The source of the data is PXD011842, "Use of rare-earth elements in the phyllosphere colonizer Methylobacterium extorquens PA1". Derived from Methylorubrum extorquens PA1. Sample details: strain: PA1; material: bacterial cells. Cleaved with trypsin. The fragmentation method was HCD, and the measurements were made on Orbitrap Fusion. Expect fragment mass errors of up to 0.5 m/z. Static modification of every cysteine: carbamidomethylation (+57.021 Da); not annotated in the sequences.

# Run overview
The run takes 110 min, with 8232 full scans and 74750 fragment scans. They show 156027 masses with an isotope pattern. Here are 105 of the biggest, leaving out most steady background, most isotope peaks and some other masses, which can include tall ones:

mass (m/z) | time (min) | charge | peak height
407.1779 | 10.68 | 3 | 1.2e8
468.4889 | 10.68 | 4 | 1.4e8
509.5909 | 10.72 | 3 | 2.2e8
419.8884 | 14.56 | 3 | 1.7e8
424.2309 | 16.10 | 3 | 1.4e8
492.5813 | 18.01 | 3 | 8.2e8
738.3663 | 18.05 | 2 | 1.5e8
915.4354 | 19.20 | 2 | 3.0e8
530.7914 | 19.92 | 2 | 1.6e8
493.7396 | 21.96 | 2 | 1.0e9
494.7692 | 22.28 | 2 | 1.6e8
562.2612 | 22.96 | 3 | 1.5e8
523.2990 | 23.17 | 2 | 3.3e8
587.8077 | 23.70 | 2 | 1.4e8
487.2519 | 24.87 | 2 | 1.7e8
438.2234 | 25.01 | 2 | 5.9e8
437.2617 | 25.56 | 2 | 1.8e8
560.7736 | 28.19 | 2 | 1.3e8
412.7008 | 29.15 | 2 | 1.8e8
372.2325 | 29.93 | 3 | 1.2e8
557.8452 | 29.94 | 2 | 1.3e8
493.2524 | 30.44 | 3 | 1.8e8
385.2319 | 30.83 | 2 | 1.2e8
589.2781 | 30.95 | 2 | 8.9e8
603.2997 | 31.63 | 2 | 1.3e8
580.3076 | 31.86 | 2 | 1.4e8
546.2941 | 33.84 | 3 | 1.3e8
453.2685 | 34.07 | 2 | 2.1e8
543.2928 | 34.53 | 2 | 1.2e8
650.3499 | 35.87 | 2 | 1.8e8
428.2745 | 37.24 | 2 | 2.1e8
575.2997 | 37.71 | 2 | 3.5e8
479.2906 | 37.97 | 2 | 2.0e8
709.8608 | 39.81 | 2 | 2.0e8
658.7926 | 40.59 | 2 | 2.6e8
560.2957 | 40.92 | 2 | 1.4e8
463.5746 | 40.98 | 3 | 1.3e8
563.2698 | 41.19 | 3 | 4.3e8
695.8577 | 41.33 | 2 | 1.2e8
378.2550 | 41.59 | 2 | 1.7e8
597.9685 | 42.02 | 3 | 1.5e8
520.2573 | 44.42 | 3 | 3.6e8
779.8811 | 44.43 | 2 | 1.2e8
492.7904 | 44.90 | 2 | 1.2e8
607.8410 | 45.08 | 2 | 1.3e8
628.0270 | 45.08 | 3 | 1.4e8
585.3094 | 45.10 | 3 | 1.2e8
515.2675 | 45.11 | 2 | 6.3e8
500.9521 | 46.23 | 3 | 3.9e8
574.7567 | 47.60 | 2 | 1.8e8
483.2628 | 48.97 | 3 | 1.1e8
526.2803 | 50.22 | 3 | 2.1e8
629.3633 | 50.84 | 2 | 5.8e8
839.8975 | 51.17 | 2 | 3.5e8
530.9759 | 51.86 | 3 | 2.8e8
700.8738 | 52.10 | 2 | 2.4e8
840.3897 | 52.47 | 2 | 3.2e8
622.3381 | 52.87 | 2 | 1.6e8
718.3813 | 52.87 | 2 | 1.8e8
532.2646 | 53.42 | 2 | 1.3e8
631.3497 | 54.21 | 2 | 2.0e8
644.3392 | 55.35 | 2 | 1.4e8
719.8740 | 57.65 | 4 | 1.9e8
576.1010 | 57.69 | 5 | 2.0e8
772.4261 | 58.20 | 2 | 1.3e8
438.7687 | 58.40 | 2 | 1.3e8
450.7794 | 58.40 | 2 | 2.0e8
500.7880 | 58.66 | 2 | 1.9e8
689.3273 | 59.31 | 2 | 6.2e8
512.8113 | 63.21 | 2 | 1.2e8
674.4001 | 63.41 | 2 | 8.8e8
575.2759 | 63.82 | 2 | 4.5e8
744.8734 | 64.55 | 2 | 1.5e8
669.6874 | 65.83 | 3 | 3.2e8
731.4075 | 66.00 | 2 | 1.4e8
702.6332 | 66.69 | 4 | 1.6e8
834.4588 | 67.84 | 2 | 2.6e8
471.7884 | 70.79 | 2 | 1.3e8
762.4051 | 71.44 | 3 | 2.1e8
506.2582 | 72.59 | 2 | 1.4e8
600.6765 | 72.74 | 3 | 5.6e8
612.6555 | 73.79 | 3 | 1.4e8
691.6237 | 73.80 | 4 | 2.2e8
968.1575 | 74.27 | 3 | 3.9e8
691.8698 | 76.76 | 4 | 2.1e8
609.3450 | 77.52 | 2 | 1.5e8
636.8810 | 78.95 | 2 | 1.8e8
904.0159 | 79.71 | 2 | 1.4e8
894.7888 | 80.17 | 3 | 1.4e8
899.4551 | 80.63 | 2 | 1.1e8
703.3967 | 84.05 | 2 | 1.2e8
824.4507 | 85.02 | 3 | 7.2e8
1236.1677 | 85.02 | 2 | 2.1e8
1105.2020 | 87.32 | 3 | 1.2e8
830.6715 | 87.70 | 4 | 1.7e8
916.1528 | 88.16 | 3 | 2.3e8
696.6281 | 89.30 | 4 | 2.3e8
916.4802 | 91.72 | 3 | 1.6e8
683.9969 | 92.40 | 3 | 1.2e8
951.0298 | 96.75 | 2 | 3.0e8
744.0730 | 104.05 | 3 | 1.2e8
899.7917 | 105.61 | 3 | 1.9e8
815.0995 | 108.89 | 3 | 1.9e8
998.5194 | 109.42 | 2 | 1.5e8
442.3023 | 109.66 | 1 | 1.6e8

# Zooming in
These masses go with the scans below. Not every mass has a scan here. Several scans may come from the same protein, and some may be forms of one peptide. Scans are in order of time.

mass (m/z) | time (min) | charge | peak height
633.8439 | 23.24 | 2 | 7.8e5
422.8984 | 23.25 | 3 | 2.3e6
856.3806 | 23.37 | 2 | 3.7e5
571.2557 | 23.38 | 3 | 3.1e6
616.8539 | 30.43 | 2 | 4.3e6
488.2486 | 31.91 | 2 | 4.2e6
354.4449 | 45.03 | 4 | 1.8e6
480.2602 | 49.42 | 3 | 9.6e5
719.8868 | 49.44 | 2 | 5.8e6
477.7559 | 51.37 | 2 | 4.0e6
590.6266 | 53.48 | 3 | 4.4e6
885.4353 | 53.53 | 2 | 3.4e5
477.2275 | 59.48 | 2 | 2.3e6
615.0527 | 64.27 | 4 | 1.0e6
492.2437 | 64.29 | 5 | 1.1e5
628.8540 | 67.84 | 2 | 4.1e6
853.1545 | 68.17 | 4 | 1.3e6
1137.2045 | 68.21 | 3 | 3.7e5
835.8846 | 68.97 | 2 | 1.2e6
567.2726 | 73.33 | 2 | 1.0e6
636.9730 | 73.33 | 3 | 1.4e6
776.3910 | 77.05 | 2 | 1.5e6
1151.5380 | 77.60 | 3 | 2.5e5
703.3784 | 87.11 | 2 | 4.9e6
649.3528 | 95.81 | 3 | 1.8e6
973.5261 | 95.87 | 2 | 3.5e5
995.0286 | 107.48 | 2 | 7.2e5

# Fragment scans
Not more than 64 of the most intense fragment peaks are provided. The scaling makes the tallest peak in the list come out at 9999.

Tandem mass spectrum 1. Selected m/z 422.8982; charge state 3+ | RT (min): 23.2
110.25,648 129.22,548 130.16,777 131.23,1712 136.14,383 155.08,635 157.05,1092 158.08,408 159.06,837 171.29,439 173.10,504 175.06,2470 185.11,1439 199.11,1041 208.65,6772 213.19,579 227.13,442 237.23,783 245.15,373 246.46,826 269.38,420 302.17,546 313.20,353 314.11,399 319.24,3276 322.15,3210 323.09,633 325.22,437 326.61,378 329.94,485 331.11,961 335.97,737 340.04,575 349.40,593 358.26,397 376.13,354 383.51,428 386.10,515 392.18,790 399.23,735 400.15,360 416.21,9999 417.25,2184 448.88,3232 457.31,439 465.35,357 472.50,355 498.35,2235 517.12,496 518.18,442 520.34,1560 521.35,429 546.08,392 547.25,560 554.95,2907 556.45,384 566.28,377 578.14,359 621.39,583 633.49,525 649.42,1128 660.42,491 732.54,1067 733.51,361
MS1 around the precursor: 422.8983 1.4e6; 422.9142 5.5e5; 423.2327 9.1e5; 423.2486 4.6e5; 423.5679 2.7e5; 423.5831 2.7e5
Possible identities:
1. ALHVVETTPGSR (high)
Source protein: Alpha-1,4-glucan:maltose-1-phosphate maltosyltransferase (glgE, B7KQL4, Methylorubrum extorquens)
Assigned peaks: [(175.06, "y1 +R"), (319.24, "y3 +GS"), (416.21, "y4 +P"), (208.65, "y4++"), (185.11, "b2 +AL"), (322.15, "b3 +H"), (520.34, "b5 +VV"), (649.42, "b6 +E"), (325.22, "b6++"), (245.15, "y2-NH3"), (302.17, "y3-NH3"), (157.05, "y1-H2O or a2"), (417.25, "y4 13C"), (521.35, "b5 13C")]

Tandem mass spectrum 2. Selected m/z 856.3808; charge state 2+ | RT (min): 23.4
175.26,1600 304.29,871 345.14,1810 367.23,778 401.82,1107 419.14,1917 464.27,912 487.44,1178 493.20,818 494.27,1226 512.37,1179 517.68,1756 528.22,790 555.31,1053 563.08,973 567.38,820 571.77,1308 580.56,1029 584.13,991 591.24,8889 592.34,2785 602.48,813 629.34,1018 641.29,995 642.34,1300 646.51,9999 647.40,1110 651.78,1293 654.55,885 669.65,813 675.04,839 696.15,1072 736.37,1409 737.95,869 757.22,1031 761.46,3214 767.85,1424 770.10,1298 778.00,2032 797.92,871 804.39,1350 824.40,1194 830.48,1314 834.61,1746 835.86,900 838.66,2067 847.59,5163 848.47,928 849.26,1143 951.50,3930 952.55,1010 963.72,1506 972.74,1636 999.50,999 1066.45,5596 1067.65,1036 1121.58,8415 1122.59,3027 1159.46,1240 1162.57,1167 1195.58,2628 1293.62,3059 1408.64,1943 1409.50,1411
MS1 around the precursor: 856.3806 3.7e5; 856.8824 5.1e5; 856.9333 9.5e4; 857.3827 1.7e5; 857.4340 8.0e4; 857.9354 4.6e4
Possible identities:
1. FRDGDGTSDDEQITR (high)
Source protein: Alpha-1,4-glucan:maltose-1-phosphate maltosyltransferase (glgE, B7KQL4, Methylorubrum extorquens)
Assigned peaks: [(175.26, "y1 +R"), (646.51, "y5"), (761.46, "y6 +D"), (963.72, "y8 +SD"), (1121.58, "y10 +GT"), (1293.62, "y12 +GD"), (1408.64, "y13 +D"), (304.29, "b2 +FR"), (419.14, "b3 +D"), (591.24, "b5 +GD"), (951.50, "b9"), (1066.45, "b10 +D"), (1195.58, "b11 +E"), (629.34, "y5-NH3"), (847.59, "prec-H2O++"), (592.34, "b5 13C"), (647.40, "y5 13C"), (952.55, "b9 13C"), (1122.59, "y10 13C"), (1409.50, "y13 13C")]

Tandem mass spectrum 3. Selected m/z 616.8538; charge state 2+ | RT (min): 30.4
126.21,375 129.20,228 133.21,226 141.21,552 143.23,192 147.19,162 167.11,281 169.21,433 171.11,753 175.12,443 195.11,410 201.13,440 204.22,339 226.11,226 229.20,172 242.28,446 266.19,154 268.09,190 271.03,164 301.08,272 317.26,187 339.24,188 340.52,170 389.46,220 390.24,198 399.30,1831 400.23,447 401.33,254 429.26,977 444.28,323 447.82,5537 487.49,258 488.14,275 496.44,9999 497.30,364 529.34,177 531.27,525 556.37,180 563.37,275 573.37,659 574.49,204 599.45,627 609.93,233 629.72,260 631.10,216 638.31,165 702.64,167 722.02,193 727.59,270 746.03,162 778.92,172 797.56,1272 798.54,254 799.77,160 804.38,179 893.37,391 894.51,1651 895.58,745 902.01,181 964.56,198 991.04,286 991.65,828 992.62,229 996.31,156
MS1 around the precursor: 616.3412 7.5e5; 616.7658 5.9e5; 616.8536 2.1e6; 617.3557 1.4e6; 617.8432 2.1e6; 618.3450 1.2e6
Possible identities:
1. VAAPPPATVPQGK (high)
Source protein: Alpha-1,4-glucan:maltose-1-phosphate maltosyltransferase (glgE, B7KQL4, Methylorubrum extorquens)
Assigned peaks: [(204.22, "y2 +GK"), (429.26, "y4 +PQ"), (797.56, "y8"), (399.30, "y8++"), (894.51, "y9 +P"), (447.82, "y9++"), (991.65, "y10 +P"), (496.44, "y10++"), (171.11, "b2 +VA"), (242.28, "b3 +A"), (129.20, "y1-H2O"), (798.54, "y8 13C"), (895.58, "y9 13C"), (992.62, "y10 13C")]

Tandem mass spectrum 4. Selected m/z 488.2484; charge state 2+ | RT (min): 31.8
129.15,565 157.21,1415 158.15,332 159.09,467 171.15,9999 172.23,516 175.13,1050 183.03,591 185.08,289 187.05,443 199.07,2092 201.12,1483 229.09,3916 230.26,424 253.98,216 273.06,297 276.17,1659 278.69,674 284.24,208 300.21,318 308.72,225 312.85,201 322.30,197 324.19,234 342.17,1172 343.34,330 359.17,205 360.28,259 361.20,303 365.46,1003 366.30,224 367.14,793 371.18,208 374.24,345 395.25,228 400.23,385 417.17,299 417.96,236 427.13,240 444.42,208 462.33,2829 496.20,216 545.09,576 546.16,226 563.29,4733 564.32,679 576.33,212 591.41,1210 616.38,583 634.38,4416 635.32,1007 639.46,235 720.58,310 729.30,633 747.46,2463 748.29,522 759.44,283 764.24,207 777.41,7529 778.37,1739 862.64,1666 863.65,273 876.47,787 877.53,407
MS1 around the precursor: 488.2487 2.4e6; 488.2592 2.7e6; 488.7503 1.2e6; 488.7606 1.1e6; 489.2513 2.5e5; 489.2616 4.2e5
Possible identities:
1. VVGEETWR (high)
Source protein: Alpha-1,4-glucan:maltose-1-phosphate maltosyltransferase (glgE, B7KQL4, Methylorubrum extorquens)
Assigned peaks: [(175.13, "y1 +R"), (361.20, "y2 +W"), (462.33, "y3 +T"), (591.41, "y4 +E"), (777.41, "y6 +GE"), (876.47, "y7 +V"), (199.07, "b2 +VV"), (157.21, "y1-H2O"), (759.44, "y6-H2O"), (496.20, "b5-H2O"), (171.15, "a2"), (159.09, "immonium W"), (778.37, "y6 13C"), (877.53, "y7 13C")]

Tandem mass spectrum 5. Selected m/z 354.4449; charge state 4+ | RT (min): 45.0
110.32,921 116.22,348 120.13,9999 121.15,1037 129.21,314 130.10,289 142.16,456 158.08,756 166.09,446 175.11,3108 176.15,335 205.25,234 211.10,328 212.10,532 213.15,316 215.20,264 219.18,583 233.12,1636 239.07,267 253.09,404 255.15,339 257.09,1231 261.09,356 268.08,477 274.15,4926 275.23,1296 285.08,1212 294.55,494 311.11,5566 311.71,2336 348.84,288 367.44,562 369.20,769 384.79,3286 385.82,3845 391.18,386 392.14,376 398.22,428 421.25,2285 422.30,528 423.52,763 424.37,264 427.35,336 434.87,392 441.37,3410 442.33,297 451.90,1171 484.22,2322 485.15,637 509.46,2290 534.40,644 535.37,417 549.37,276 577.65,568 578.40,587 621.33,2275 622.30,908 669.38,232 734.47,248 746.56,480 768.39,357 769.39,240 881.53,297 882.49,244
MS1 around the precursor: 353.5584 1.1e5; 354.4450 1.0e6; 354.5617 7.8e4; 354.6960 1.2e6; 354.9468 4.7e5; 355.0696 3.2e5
Possible identities:
1. LFHDRPDLFVR (high)
Source protein: Alpha-1,4-glucan:maltose-1-phosphate maltosyltransferase (glgE, B7KQL4, Methylorubrum extorquens)
Assigned peaks: [(175.11, "y1 +R"), (274.15, "y2 +V"), (421.25, "y3 +F"), (534.40, "y4 +L"), (451.90, "y7++ +RPD"), (509.46, "y8++ +D"), (385.82, "y9+++ +H"), (261.09, "b2 +LF"), (398.22, "b3 +H"), (669.38, "b5 +DR"), (881.53, "b7 +PD"), (441.37, "b7++"), (233.12, "a2"), (257.09, "b4++ or y2-NH3"), (110.32, "immonium H"), (120.13, "immonium F"), (422.30, "y3 13C")]

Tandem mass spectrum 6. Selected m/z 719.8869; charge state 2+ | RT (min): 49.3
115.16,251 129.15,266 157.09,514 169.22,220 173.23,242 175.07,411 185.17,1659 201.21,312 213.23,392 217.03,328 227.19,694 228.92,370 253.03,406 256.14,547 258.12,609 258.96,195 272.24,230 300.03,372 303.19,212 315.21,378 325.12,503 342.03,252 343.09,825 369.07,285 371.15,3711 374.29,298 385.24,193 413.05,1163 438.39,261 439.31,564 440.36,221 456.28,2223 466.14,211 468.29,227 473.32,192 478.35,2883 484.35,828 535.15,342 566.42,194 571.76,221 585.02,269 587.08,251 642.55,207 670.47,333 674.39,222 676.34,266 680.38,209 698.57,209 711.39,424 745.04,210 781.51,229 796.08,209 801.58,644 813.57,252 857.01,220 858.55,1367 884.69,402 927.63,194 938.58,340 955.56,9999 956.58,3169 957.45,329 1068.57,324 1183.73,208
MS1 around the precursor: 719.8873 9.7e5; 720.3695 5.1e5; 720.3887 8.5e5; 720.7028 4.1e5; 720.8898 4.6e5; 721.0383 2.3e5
Possible identities:
1. LAADIPGGAEAVAQR (high)
Source protein: Alpha-1,4-glucan:maltose-1-phosphate maltosyltransferase (glgE, B7KQL4, Methylorubrum extorquens)
Assigned peaks: [(175.07, "y1 +R"), (303.19, "y2 +Q"), (374.29, "y3 +A"), (473.32, "y4 +V"), (801.58, "y8"), (858.55, "y9 +G"), (955.56, "y10 +P"), (478.35, "y10++"), (1068.57, "y11 +I"), (1183.73, "y12 +D"), (185.17, "b2 +LA"), (256.14, "b3 +A"), (371.15, "b4 +D"), (484.35, "b5 +I"), (343.09, "a4"), (456.28, "a5 or y4-NH3"), (956.58, "y10 13C")]

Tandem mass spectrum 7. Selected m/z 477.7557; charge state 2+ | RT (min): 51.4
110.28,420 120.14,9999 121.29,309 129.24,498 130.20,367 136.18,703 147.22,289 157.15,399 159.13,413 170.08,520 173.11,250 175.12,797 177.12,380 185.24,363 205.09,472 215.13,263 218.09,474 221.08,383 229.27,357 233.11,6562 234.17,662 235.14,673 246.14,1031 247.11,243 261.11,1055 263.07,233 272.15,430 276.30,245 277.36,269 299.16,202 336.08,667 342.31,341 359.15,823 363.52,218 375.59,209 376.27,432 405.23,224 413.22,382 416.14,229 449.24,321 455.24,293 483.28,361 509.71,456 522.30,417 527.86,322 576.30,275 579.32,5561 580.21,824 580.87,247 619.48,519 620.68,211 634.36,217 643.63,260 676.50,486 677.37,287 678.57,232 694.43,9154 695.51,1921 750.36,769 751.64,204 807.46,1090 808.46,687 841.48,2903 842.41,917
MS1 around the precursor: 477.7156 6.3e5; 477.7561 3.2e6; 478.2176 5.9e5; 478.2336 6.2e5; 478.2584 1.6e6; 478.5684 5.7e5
Possible identities:
1. IFDGYIAR (high)
Source protein: Alpha-1,4-glucan:maltose-1-phosphate maltosyltransferase (glgE, B7KQL4, Methylorubrum extorquens)
Assigned peaks: [(175.12, "y1 +R"), (246.14, "y2 +A"), (359.15, "y3 +I"), (522.30, "y4 +Y"), (579.32, "y5 +G"), (694.43, "y6 +D"), (841.48, "y7 +F"), (261.11, "b2 +IF"), (376.27, "b3 +D"), (157.15, "y1-H2O"), (233.11, "a2"), (405.23, "a4"), (120.14, "immonium F"), (136.18, "immonium Y"), (580.21, "y5 13C"), (695.51, "y6 13C"), (842.41, "y7 13C")]

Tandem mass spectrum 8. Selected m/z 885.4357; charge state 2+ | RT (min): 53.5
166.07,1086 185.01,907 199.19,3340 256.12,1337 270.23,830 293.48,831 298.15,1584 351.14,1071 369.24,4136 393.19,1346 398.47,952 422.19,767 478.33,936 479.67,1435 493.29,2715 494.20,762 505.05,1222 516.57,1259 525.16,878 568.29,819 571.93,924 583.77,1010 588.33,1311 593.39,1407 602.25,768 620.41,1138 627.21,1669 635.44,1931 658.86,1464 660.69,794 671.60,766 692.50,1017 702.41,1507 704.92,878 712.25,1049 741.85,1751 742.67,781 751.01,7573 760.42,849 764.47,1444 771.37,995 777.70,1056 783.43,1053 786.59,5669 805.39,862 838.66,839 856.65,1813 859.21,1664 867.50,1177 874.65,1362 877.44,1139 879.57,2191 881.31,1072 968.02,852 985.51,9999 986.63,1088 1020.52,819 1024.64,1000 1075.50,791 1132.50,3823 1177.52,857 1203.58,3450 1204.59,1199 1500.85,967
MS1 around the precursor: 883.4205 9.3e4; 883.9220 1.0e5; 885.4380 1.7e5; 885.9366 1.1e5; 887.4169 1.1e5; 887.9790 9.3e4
Possible identities:
1. VVAPSIAFPENHDMSR (high)
Source protein: Alpha-1,4-glucan:maltose-1-phosphate maltosyltransferase (glgE, B7KQL4, Methylorubrum extorquens)
Assigned peaks: [(393.19, "y3 +MSR"), (985.51, "y8"), (493.29, "y8++"), (1132.50, "y9 +F"), (1203.58, "y10 +A"), (602.25, "y10++"), (658.86, "y11++ +I"), (702.41, "y12++ +S"), (1500.85, "y13 +P"), (751.01, "y13++"), (786.59, "y14++ +A"), (199.19, "b2 +VV"), (270.23, "b3 +A"), (627.21, "y5-H2O"), (620.41, "b7-H2O"), (986.63, "y8 13C"), (1204.59, "y10 13C")]

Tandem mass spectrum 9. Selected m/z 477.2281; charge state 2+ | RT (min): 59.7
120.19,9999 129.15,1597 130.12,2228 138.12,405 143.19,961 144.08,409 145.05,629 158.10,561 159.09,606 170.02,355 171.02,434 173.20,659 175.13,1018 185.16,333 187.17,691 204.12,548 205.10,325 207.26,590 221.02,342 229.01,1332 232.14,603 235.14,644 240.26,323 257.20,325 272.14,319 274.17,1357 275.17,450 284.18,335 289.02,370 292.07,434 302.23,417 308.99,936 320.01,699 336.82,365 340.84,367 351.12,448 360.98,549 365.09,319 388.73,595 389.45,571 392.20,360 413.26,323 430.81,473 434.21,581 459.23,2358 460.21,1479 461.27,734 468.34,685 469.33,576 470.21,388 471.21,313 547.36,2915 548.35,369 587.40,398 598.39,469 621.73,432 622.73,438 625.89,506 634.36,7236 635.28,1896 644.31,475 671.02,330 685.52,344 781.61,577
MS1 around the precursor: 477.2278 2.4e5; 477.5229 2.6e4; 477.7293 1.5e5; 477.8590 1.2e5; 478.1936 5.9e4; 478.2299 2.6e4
Possible identities:
1. DGFSSWVR (high)
Source protein: Alpha-1,4-glucan:maltose-1-phosphate maltosyltransferase (glgE, B7KQL4, Methylorubrum extorquens)
Assigned peaks: [(175.13, "y1 +R"), (274.17, "y2 +V"), (547.36, "y4 +SW"), (634.36, "y5 +S"), (173.20, "b2 +DG"), (158.10, "y1-NH3"), (257.20, "y2-NH3"), (145.05, "a2"), (292.07, "a3"), (120.19, "immonium F"), (159.09, "immonium W"), (548.35, "y4 13C"), (635.28, "y5 13C")]

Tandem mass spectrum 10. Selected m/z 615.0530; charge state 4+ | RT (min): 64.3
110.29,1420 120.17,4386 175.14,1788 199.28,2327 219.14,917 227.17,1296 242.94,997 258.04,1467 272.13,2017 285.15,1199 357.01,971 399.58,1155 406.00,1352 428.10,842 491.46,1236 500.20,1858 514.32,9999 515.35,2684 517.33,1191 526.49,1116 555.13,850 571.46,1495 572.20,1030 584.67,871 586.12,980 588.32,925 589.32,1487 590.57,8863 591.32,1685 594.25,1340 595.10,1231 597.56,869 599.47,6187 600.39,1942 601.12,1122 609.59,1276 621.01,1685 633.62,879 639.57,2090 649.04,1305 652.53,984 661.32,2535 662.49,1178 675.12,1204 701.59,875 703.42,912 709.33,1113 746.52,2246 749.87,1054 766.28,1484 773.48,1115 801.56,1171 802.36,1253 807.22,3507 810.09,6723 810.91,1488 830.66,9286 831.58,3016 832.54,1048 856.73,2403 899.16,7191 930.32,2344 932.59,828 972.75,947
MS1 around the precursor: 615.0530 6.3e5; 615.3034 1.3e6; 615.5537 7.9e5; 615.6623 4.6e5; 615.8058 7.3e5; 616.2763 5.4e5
Possible identities:
1. RDPMVFVDNDRWAGHFPLER (high)
Source protein: Alpha-1,4-glucan:maltose-1-phosphate maltosyltransferase (glgE, B7KQL4, Methylorubrum extorquens)
Assigned peaks: [(175.14, "y1 +R"), (514.32, "y4 +PLE"), (661.32, "y5 +F"), (749.87, "y12++"), (807.22, "y13++ +D"), (856.73, "y14++ +V"), (930.32, "y15++ +F"), (272.13, "b2 +RD"), (500.20, "b4 +PM"), (746.52, "b6 +VF"), (766.28, "b12++"), (802.36, "b13++ +A"), (830.66, "b14++ +G"), (899.16, "b15++ +H"), (972.75, "b16++ +F"), (599.47, "b5 or b15+++"), (120.17, "immonium F"), (515.35, "y4 13C"), (662.49, "y5 13C")]

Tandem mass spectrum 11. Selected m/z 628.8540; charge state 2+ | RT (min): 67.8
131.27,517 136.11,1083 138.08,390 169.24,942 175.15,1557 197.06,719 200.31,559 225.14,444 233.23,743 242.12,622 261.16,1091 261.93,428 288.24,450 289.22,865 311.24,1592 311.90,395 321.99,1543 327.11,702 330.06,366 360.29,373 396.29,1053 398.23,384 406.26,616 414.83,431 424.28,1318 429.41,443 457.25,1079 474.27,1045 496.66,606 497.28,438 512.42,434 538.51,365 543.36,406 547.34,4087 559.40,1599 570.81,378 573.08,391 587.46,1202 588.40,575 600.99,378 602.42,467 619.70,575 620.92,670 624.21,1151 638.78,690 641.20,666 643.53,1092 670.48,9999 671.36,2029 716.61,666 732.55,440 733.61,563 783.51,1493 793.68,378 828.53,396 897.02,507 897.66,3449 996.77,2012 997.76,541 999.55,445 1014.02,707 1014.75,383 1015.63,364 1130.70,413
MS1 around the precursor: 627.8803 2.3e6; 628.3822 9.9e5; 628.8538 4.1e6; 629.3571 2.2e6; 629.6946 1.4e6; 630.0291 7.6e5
Possible identities:
1. YPVNIPVIADR (high)
Source protein: Alpha-1,4-glucan:maltose-1-phosphate maltosyltransferase (glgE, B7KQL4, Methylorubrum extorquens)
Assigned peaks: [(175.15, "y1 +R"), (670.48, "y6"), (897.66, "y8 +NI"), (996.77, "y9 +V"), (547.34, "y10++ +P"), (261.16, "b2 +YP"), (360.29, "b3 +V"), (587.46, "b5 +NI"), (233.23, "a2"), (559.40, "a5"), (457.25, "b4-NH3 or y4-NH3"), (474.27, "y4 or b4"), (783.51, "y7 or b7"), (588.40, "b5 13C"), (671.36, "y6 13C"), (997.76, "y9 13C")]

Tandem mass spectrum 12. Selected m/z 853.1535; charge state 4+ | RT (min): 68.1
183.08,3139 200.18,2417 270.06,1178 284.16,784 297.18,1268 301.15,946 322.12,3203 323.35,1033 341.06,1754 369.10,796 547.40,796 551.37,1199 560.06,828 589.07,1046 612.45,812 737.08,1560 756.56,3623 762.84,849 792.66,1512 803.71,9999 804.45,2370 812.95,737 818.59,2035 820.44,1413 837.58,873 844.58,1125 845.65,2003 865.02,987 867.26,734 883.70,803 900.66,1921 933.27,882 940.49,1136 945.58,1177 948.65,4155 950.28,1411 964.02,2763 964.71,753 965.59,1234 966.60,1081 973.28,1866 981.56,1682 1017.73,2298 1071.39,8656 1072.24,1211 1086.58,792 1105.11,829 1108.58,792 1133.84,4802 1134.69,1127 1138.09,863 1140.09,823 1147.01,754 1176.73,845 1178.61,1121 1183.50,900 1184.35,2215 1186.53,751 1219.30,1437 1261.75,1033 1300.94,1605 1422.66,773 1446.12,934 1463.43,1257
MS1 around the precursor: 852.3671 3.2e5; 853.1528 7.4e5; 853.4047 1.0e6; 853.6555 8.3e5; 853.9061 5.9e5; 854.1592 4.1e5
Possible identities:
1. AQPGDVGSVYAVGSEEGGHEAVHPELGTLEDFR (fairly high)
Source protein: Alpha-1,4-glucan:maltose-1-phosphate maltosyltransferase (glgE, B7KQL4, Methylorubrum extorquens)
Assigned peaks: [(322.12, "y2 +FR"), (837.58, "y7"), (950.28, "y8 +L"), (1176.73, "y10 +PE"), (589.07, "y10++"), (1105.11, "y20++"), (737.08, "y20+++"), (1133.84, "y21++ +G"), (812.95, "y23+++ +AV"), (867.26, "y24+++ +Y"), (200.18, "b2 +AQ"), (297.18, "b3 +P"), (964.02, "b20++"), (1422.66, "b29++"), (820.44, "y7-NH3"), (183.08, "b2-NH3"), (1108.58, "b23-H2O++"), (1183.50, "b13-H2O or y22++")]

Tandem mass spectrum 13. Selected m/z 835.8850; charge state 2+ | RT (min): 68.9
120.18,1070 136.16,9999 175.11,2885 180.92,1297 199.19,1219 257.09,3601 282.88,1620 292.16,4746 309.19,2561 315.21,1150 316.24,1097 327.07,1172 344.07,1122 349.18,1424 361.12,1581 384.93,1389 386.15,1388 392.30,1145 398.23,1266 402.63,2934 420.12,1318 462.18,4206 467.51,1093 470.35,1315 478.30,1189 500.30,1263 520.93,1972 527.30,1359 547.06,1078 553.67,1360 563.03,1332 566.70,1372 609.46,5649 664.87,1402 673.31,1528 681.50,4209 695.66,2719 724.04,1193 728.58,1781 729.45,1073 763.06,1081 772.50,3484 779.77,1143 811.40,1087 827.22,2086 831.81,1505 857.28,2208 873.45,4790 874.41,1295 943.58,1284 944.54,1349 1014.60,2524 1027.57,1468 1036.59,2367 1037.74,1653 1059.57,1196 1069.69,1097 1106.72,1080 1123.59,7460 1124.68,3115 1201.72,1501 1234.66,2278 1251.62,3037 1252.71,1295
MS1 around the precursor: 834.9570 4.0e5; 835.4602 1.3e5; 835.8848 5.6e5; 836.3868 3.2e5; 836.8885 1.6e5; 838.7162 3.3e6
Possible identities:
1. AGYQQSYTYFTWR (high)
Source protein: Alpha-1,4-glucan:maltose-1-phosphate maltosyltransferase (glgE, B7KQL4, Methylorubrum extorquens)
Assigned peaks: [(175.11, "y1 +R"), (361.12, "y2 +W"), (462.18, "y3 +T"), (609.46, "y4 +F"), (772.50, "y5 +Y"), (873.45, "y6 +T"), (1036.59, "y7 +Y"), (1123.59, "y8 +S"), (1251.62, "y9 +Q"), (292.16, "b3 +AGY"), (420.12, "b4 +Q"), (1234.66, "y9-NH3"), (681.50, "y10-H2O++"), (392.30, "a4"), (827.22, "prec-H2O++"), (120.18, "immonium F"), (136.16, "immonium Y"), (874.41, "y6 13C"), (1037.74, "y7 13C"), (1124.68, "y8 13C"), (1252.71, "y9 13C")]

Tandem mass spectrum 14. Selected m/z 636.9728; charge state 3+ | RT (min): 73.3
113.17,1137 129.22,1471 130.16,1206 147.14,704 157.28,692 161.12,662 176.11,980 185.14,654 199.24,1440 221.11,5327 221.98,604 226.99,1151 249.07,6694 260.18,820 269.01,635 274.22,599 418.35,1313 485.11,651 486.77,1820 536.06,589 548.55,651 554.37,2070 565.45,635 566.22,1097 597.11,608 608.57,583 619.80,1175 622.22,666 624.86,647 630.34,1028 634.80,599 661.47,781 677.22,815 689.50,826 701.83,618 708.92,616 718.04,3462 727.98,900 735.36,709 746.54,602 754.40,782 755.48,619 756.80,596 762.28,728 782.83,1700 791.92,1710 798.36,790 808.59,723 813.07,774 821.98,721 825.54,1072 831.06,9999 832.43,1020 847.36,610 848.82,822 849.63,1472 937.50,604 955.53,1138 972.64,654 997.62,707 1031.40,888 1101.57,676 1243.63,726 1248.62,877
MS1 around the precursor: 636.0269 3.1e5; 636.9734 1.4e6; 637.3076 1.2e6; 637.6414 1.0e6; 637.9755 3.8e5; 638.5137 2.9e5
Possible identities:
1. [-17.0265]-QHPEWFEWRPDGTLK (high)
Source protein: Alpha-1,4-glucan:maltose-1-phosphate maltosyltransferase (glgE, B7KQL4, Methylorubrum extorquens)
Assigned peaks: [(147.14, "y1 +K"), (260.18, "y2 +L"), (418.35, "y4 +GT"), (630.34, "y6 +PD"), (972.64, "y8 +WR"), (486.77, "y8++"), (1101.57, "y9 +E"), (1248.62, "y10 +F"), (624.86, "y10++"), (718.04, "y11++ +W"), (782.83, "y12++ +E"), (831.06, "y13++ +P"), (249.07, "b2 +[-17.0265]-QH"), (937.50, "b7"), (746.54, "b11++"), (825.54, "b13++ +GT"), (129.22, "y1-H2O"), (955.53, "y8-NH3"), (708.92, "y11-H2O++"), (821.98, "y13-H2O++"), (221.11, "a2")]

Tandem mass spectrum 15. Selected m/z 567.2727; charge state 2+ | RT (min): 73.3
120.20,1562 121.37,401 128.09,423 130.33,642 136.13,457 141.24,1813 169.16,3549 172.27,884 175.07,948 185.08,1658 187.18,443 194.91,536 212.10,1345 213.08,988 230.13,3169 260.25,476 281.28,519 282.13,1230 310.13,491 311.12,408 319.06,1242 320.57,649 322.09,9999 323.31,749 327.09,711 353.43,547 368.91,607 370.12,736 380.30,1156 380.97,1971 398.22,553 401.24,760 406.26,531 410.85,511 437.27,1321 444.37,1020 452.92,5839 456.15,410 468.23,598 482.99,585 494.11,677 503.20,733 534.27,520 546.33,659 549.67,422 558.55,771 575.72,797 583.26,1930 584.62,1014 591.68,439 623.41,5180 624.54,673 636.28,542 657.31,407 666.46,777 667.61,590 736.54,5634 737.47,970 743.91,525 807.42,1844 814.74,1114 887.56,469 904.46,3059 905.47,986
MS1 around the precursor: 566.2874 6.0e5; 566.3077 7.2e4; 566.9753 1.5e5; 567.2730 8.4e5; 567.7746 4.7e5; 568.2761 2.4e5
Possible identities:
1. DNPALWDFR (high)
Source protein: Alpha-1,4-glucan:maltose-1-phosphate maltosyltransferase (glgE, B7KQL4, Methylorubrum extorquens)
Assigned peaks: [(175.07, "y1 +R"), (322.09, "y2 +F"), (437.27, "y3 +D"), (623.41, "y4 +W"), (736.54, "y5 +L"), (807.42, "y6 +A"), (904.46, "y7 +P"), (452.92, "y7++"), (230.13, "b2 +DN"), (327.09, "b3 +P"), (398.22, "b4 +A"), (887.56, "y7-NH3"), (212.10, "b2-H2O"), (310.13, "b3-NH3"), (380.30, "b4-H2O"), (120.20, "immonium F"), (624.54, "y4 13C"), (737.47, "y5 13C"), (905.47, "y7 13C")]

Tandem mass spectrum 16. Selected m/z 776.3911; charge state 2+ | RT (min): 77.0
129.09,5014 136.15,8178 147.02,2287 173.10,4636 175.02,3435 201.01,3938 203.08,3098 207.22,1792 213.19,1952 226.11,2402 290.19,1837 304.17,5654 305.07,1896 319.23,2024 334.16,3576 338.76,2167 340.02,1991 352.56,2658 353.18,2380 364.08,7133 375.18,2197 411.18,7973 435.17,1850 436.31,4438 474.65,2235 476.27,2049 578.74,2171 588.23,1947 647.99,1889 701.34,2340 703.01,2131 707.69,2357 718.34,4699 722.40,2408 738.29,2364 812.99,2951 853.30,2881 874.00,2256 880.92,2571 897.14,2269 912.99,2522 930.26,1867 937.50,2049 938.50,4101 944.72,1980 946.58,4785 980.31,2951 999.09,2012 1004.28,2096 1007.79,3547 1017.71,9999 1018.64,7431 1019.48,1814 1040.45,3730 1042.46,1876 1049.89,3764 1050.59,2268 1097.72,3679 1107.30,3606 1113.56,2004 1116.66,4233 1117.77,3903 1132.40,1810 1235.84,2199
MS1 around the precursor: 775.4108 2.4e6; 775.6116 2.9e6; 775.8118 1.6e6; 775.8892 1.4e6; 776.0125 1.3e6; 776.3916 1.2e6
Possible identities:
1. SLYAVADLDALDER isolated at M+1 (high)
Source protein: Alpha-1,4-glucan:maltose-1-phosphate maltosyltransferase (glgE, B7KQL4, Methylorubrum extorquens)
Assigned peaks: [(175.02, "y1 +R"), (304.17, "y2 +E"), (718.34, "y6"), (946.58, "y8 +DL"), (1017.71, "y9 +A"), (1116.66, "y10 +V"), (201.01, "b2 +SL"), (364.08, "b3 +Y"), (435.17, "b4 +A"), (1132.40, "b11"), (701.34, "y6-NH3"), (173.10, "a2"), (136.15, "immonium Y"), (1018.64, "y9 13C")]

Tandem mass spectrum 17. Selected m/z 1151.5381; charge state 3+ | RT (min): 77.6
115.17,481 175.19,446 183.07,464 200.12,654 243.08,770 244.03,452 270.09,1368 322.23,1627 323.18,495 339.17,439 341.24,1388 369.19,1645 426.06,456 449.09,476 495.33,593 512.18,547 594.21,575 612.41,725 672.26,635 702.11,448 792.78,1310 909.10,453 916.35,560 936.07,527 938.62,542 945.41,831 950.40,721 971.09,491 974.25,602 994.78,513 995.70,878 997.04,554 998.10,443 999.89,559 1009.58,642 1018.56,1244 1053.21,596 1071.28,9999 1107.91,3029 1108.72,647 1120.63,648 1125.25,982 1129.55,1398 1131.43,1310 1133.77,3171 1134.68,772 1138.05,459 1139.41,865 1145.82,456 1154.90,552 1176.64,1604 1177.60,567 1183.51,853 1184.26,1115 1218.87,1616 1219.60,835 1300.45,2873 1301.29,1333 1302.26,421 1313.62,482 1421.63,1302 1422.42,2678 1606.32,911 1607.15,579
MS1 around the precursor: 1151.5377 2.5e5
Possible identities:
1. [+43.0058]-AQPGDVGSVYAVGSEEGGHEAVHPELGTLEDFR (very low)
Source protein: Alpha-1,4-glucan:maltose-1-phosphate maltosyltransferase (glgE, B7KQL4, Methylorubrum extorquens), if the peptide is right
Assigned peaks: [(175.19, "y1 +R"), (322.23, "y2 +F"), (950.40, "y8"), (1176.64, "y10 +PE"), (997.04, "y18++"), (1133.77, "y21++ +GSE"), (1183.51, "y22++ +V"), (1218.87, "y23++ +A"), (1300.45, "y24++ +Y"), (1421.63, "y27++ +GSV"), (1071.28, "y31+++"), (115.17, "b1 +[+43.0058]-A"), (243.08, "b2 +Q"), (512.18, "b5 +PGD"), (1139.41, "b23++"), (495.33, "b5-NH3"), (369.19, "a4"), (1107.91, "y32-H2O+++ or y32-NH3+++"), (1145.82, "prec-H2O+++"), (1177.60, "y10 13C")]

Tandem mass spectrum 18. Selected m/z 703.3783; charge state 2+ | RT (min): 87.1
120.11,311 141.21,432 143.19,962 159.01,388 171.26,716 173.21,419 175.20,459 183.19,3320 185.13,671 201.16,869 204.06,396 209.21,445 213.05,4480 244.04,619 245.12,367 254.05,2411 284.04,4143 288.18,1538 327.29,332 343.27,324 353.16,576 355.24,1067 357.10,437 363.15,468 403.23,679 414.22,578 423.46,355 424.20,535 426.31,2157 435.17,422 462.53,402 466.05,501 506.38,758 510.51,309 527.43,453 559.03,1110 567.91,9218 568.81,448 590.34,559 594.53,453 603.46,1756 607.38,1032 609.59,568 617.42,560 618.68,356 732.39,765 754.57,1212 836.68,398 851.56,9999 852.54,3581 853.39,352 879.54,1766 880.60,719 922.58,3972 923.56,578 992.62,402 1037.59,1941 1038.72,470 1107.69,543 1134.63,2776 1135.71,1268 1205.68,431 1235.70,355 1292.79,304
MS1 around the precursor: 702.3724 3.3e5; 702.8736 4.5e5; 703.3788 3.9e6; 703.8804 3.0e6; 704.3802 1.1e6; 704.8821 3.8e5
Possible identities:
1. LSAPDAPFTALFR (high)
Source protein: Alpha-1,4-glucan:maltose-1-phosphate maltosyltransferase (glgE, B7KQL4, Methylorubrum extorquens)
Assigned peaks: [(175.20, "y1 +R"), (506.38, "y4 +ALF"), (607.38, "y5 +T"), (754.57, "y6 +F"), (851.56, "y7 +P"), (426.31, "y7++"), (922.58, "y8 +A"), (1037.59, "y9 +D"), (1134.63, "y10 +P"), (567.91, "y10++"), (1205.68, "y11 +A"), (603.46, "y11++"), (1292.79, "y12 +S"), (201.16, "b2 +LS"), (590.34, "y5-NH3"), (559.03, "y10-H2O++"), (183.19, "b2-H2O"), (173.21, "a2"), (527.43, "a6"), (120.11, "immonium F"), (852.54, "y7 13C"), (923.56, "y8 13C"), (1038.72, "y9 13C"), (1135.71, "y10 13C")]

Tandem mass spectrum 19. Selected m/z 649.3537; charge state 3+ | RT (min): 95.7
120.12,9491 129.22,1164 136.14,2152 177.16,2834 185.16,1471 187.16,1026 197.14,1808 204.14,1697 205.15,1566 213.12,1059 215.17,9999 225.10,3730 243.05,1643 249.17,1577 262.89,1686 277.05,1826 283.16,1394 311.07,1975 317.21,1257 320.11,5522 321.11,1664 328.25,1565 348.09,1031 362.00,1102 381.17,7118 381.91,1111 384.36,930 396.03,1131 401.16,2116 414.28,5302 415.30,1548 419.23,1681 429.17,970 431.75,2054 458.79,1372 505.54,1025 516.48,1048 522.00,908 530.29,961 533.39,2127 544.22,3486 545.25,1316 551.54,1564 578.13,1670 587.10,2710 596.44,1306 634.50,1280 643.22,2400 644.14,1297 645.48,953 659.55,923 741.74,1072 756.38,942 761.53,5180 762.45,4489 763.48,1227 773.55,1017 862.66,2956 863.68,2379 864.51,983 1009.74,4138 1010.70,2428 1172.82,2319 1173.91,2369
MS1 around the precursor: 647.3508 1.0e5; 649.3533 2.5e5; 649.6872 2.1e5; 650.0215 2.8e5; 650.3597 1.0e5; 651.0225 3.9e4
Possible identities:
1. ELGFDVLYFTPIHPIGK (high)
Source protein: Alpha-1,4-glucan:maltose-1-phosphate maltosyltransferase (glgE, B7KQL4, Methylorubrum extorquens)
Assigned peaks: [(204.14, "y2 +GK"), (317.21, "y3 +I"), (414.28, "y4 +P"), (551.54, "y5 +H"), (761.53, "y7 +PI"), (862.66, "y8 +T"), (431.75, "y8++"), (1009.74, "y9 +F"), (505.54, "y9++"), (1172.82, "y10 +Y"), (587.10, "y10++"), (129.22, "y1-H2O"), (533.39, "y5-H2O"), (578.13, "y10-H2O++"), (215.17, "a2"), (120.12, "immonium F"), (136.14, "immonium Y"), (415.30, "y4 13C"), (1010.70, "y9 13C")]

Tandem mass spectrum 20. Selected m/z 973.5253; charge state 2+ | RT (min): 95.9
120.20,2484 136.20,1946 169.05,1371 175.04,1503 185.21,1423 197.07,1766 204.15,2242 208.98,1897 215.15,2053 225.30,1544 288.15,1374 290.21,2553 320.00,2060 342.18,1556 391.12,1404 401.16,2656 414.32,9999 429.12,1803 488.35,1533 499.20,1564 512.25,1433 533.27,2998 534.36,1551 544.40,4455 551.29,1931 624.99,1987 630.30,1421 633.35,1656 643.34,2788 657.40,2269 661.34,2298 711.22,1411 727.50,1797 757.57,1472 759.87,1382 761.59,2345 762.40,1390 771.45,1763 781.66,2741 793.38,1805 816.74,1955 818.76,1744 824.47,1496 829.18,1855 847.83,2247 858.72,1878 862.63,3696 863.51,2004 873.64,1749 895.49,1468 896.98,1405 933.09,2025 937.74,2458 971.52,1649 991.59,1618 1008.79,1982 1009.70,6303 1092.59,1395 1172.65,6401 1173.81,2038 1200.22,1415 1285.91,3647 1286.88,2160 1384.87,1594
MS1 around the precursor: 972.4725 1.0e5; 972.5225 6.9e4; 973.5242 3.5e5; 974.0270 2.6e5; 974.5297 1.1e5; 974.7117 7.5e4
The same neutral mass as scan 19, in a different charge state and at about the same time. Recurring here: that scan's y2, y4, y5, y7, y8, y9 and y10.
Possible identities:
1. ELGFDVLYFTPIHPIGK (high)
Source protein: Alpha-1,4-glucan:maltose-1-phosphate maltosyltransferase (glgE, B7KQL4, Methylorubrum extorquens)
Assigned peaks: [(204.15, "y2 +GK"), (414.32, "y4 +PI"), (551.29, "y5 +H"), (761.59, "y7 +PI"), (862.63, "y8 +T"), (1009.70, "y9 +F"), (1172.65, "y10 +Y"), (1285.91, "y11 +L"), (1384.87, "y12 +V"), (661.34, "b6"), (937.74, "b8 +LY"), (991.59, "y9-H2O"), (225.30, "b2-H2O"), (544.40, "b5-H2O"), (643.34, "b6-H2O"), (215.15, "a2"), (633.35, "a6"), (120.20, "immonium F"), (136.20, "immonium Y"), (762.40, "y7 13C"), (863.51, "y8 13C"), (1173.81, "y10 13C"), (1286.88, "y11 13C")]

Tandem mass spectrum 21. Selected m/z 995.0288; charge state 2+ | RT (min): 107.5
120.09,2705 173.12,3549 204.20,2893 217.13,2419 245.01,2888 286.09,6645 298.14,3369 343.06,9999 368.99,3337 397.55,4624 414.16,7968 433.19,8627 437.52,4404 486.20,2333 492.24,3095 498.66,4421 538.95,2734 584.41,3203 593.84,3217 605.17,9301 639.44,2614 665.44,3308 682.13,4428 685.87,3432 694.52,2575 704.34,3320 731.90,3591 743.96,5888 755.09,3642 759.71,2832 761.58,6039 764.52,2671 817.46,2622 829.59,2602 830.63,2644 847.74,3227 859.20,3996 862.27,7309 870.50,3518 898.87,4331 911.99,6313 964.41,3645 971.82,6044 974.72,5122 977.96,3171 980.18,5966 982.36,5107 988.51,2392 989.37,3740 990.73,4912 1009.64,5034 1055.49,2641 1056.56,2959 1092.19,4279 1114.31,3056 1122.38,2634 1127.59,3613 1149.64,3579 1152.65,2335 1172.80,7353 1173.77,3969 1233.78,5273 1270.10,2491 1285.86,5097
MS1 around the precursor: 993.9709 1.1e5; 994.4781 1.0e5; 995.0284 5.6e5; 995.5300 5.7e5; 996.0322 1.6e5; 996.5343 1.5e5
Against scan 19, the neutral mass is about 43.00 Da heavier. The peaks in common include scan 19's y2, y4, y7, y8, y9 and y10.
Possible identities:
1. [+43.0058]-ELGFDVLYFTPIHPIGK (fairly high)
Source protein: Alpha-1,4-glucan:maltose-1-phosphate maltosyltransferase (glgE, B7KQL4, Methylorubrum extorquens)
Assigned peaks: [(204.20, "y2 +GK"), (414.16, "y4 +PI"), (761.58, "y7 +PIH"), (862.27, "y8 +T"), (1009.64, "y9 +F"), (1172.80, "y10 +Y"), (1285.86, "y11 +L"), (173.12, "b1 +[+43.0058]-E"), (286.09, "b2 +L"), (343.06, "b3 +G"), (605.17, "b5 +FD"), (704.34, "b6 +V"), (817.46, "b7 +L"), (1127.59, "b9 +YF"), (120.09, "immonium F"), (1173.77, "y10 13C")]

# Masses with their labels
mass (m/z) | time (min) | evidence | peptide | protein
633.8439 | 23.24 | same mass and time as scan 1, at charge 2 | ALHVVETTPGSR | glgE
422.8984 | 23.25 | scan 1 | ALHVVETTPGSR | glgE
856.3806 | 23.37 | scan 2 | FRDGDGTSDDEQITR | glgE
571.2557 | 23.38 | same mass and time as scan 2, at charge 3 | FRDGDGTSDDEQITR | glgE
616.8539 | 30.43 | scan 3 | VAAPPPATVPQGK | glgE
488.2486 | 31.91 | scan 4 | VVGEETWR | glgE
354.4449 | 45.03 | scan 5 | LFHDRPDLFVR | glgE
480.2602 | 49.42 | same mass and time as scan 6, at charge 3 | LAADIPGGAEAVAQR | glgE
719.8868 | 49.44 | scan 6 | LAADIPGGAEAVAQR | glgE
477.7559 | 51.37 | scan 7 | IFDGYIAR | glgE
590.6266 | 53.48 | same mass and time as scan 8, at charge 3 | VVAPSIAFPENHDMSR | glgE
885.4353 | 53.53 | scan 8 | VVAPSIAFPENHDMSR | glgE
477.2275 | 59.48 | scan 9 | DGFSSWVR | glgE
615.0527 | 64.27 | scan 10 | RDPMVFVDNDRWAGHFPLER | glgE
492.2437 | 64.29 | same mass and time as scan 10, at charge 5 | RDPMVFVDNDRWAGHFPLER | glgE
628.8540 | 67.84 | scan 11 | YPVNIPVIADR | glgE
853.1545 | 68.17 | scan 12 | AQPGDVGSVYAVGSEEGGHEAVHPELGTLEDFR | glgE
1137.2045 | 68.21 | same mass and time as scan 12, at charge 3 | AQPGDVGSVYAVGSEEGGHEAVHPELGTLEDFR | glgE
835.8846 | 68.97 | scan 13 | AGYQQSYTYFTWR | glgE
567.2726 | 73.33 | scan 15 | DNPALWDFR | glgE
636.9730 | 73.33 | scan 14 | [-17.0265]-QHPEWFEWRPDGTLK | glgE
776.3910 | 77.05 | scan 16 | SLYAVADLDALDER isolated at M+1 | glgE
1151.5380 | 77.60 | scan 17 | [+43.0058]-AQPGDVGSVYAVGSEEGGHEAVHPELGTLEDFR (only a guess) | glgE, if the peptide is right
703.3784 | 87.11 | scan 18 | LSAPDAPFTALFR | glgE
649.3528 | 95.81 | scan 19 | ELGFDVLYFTPIHPIGK | glgE
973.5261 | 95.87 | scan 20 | ELGFDVLYFTPIHPIGK | glgE
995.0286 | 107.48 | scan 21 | [+43.0058]-ELGFDVLYFTPIHPIGK | glgE

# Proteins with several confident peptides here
- Scans 1, 2, 3, 4, 5, 6, 7, 8, 9, 10, 11, 12, 13, 14, 15, 16, 18, 19, 20 and 21: 18 peptides of Alpha-1,4-glucan:maltose-1-phosphate maltosyltransferase (glgE, B7KQL4, Methylorubrum extorquens). These scans cover residues 76-104, 131-141, 184-191, 275-305, 333-344, 378-390, 467-479, 528-555, 568-575, 655-665, 703-719, 731-763, 793-807, 897-909 and 1020-1028 of its 1124 residues. Scan 17 may belong here too.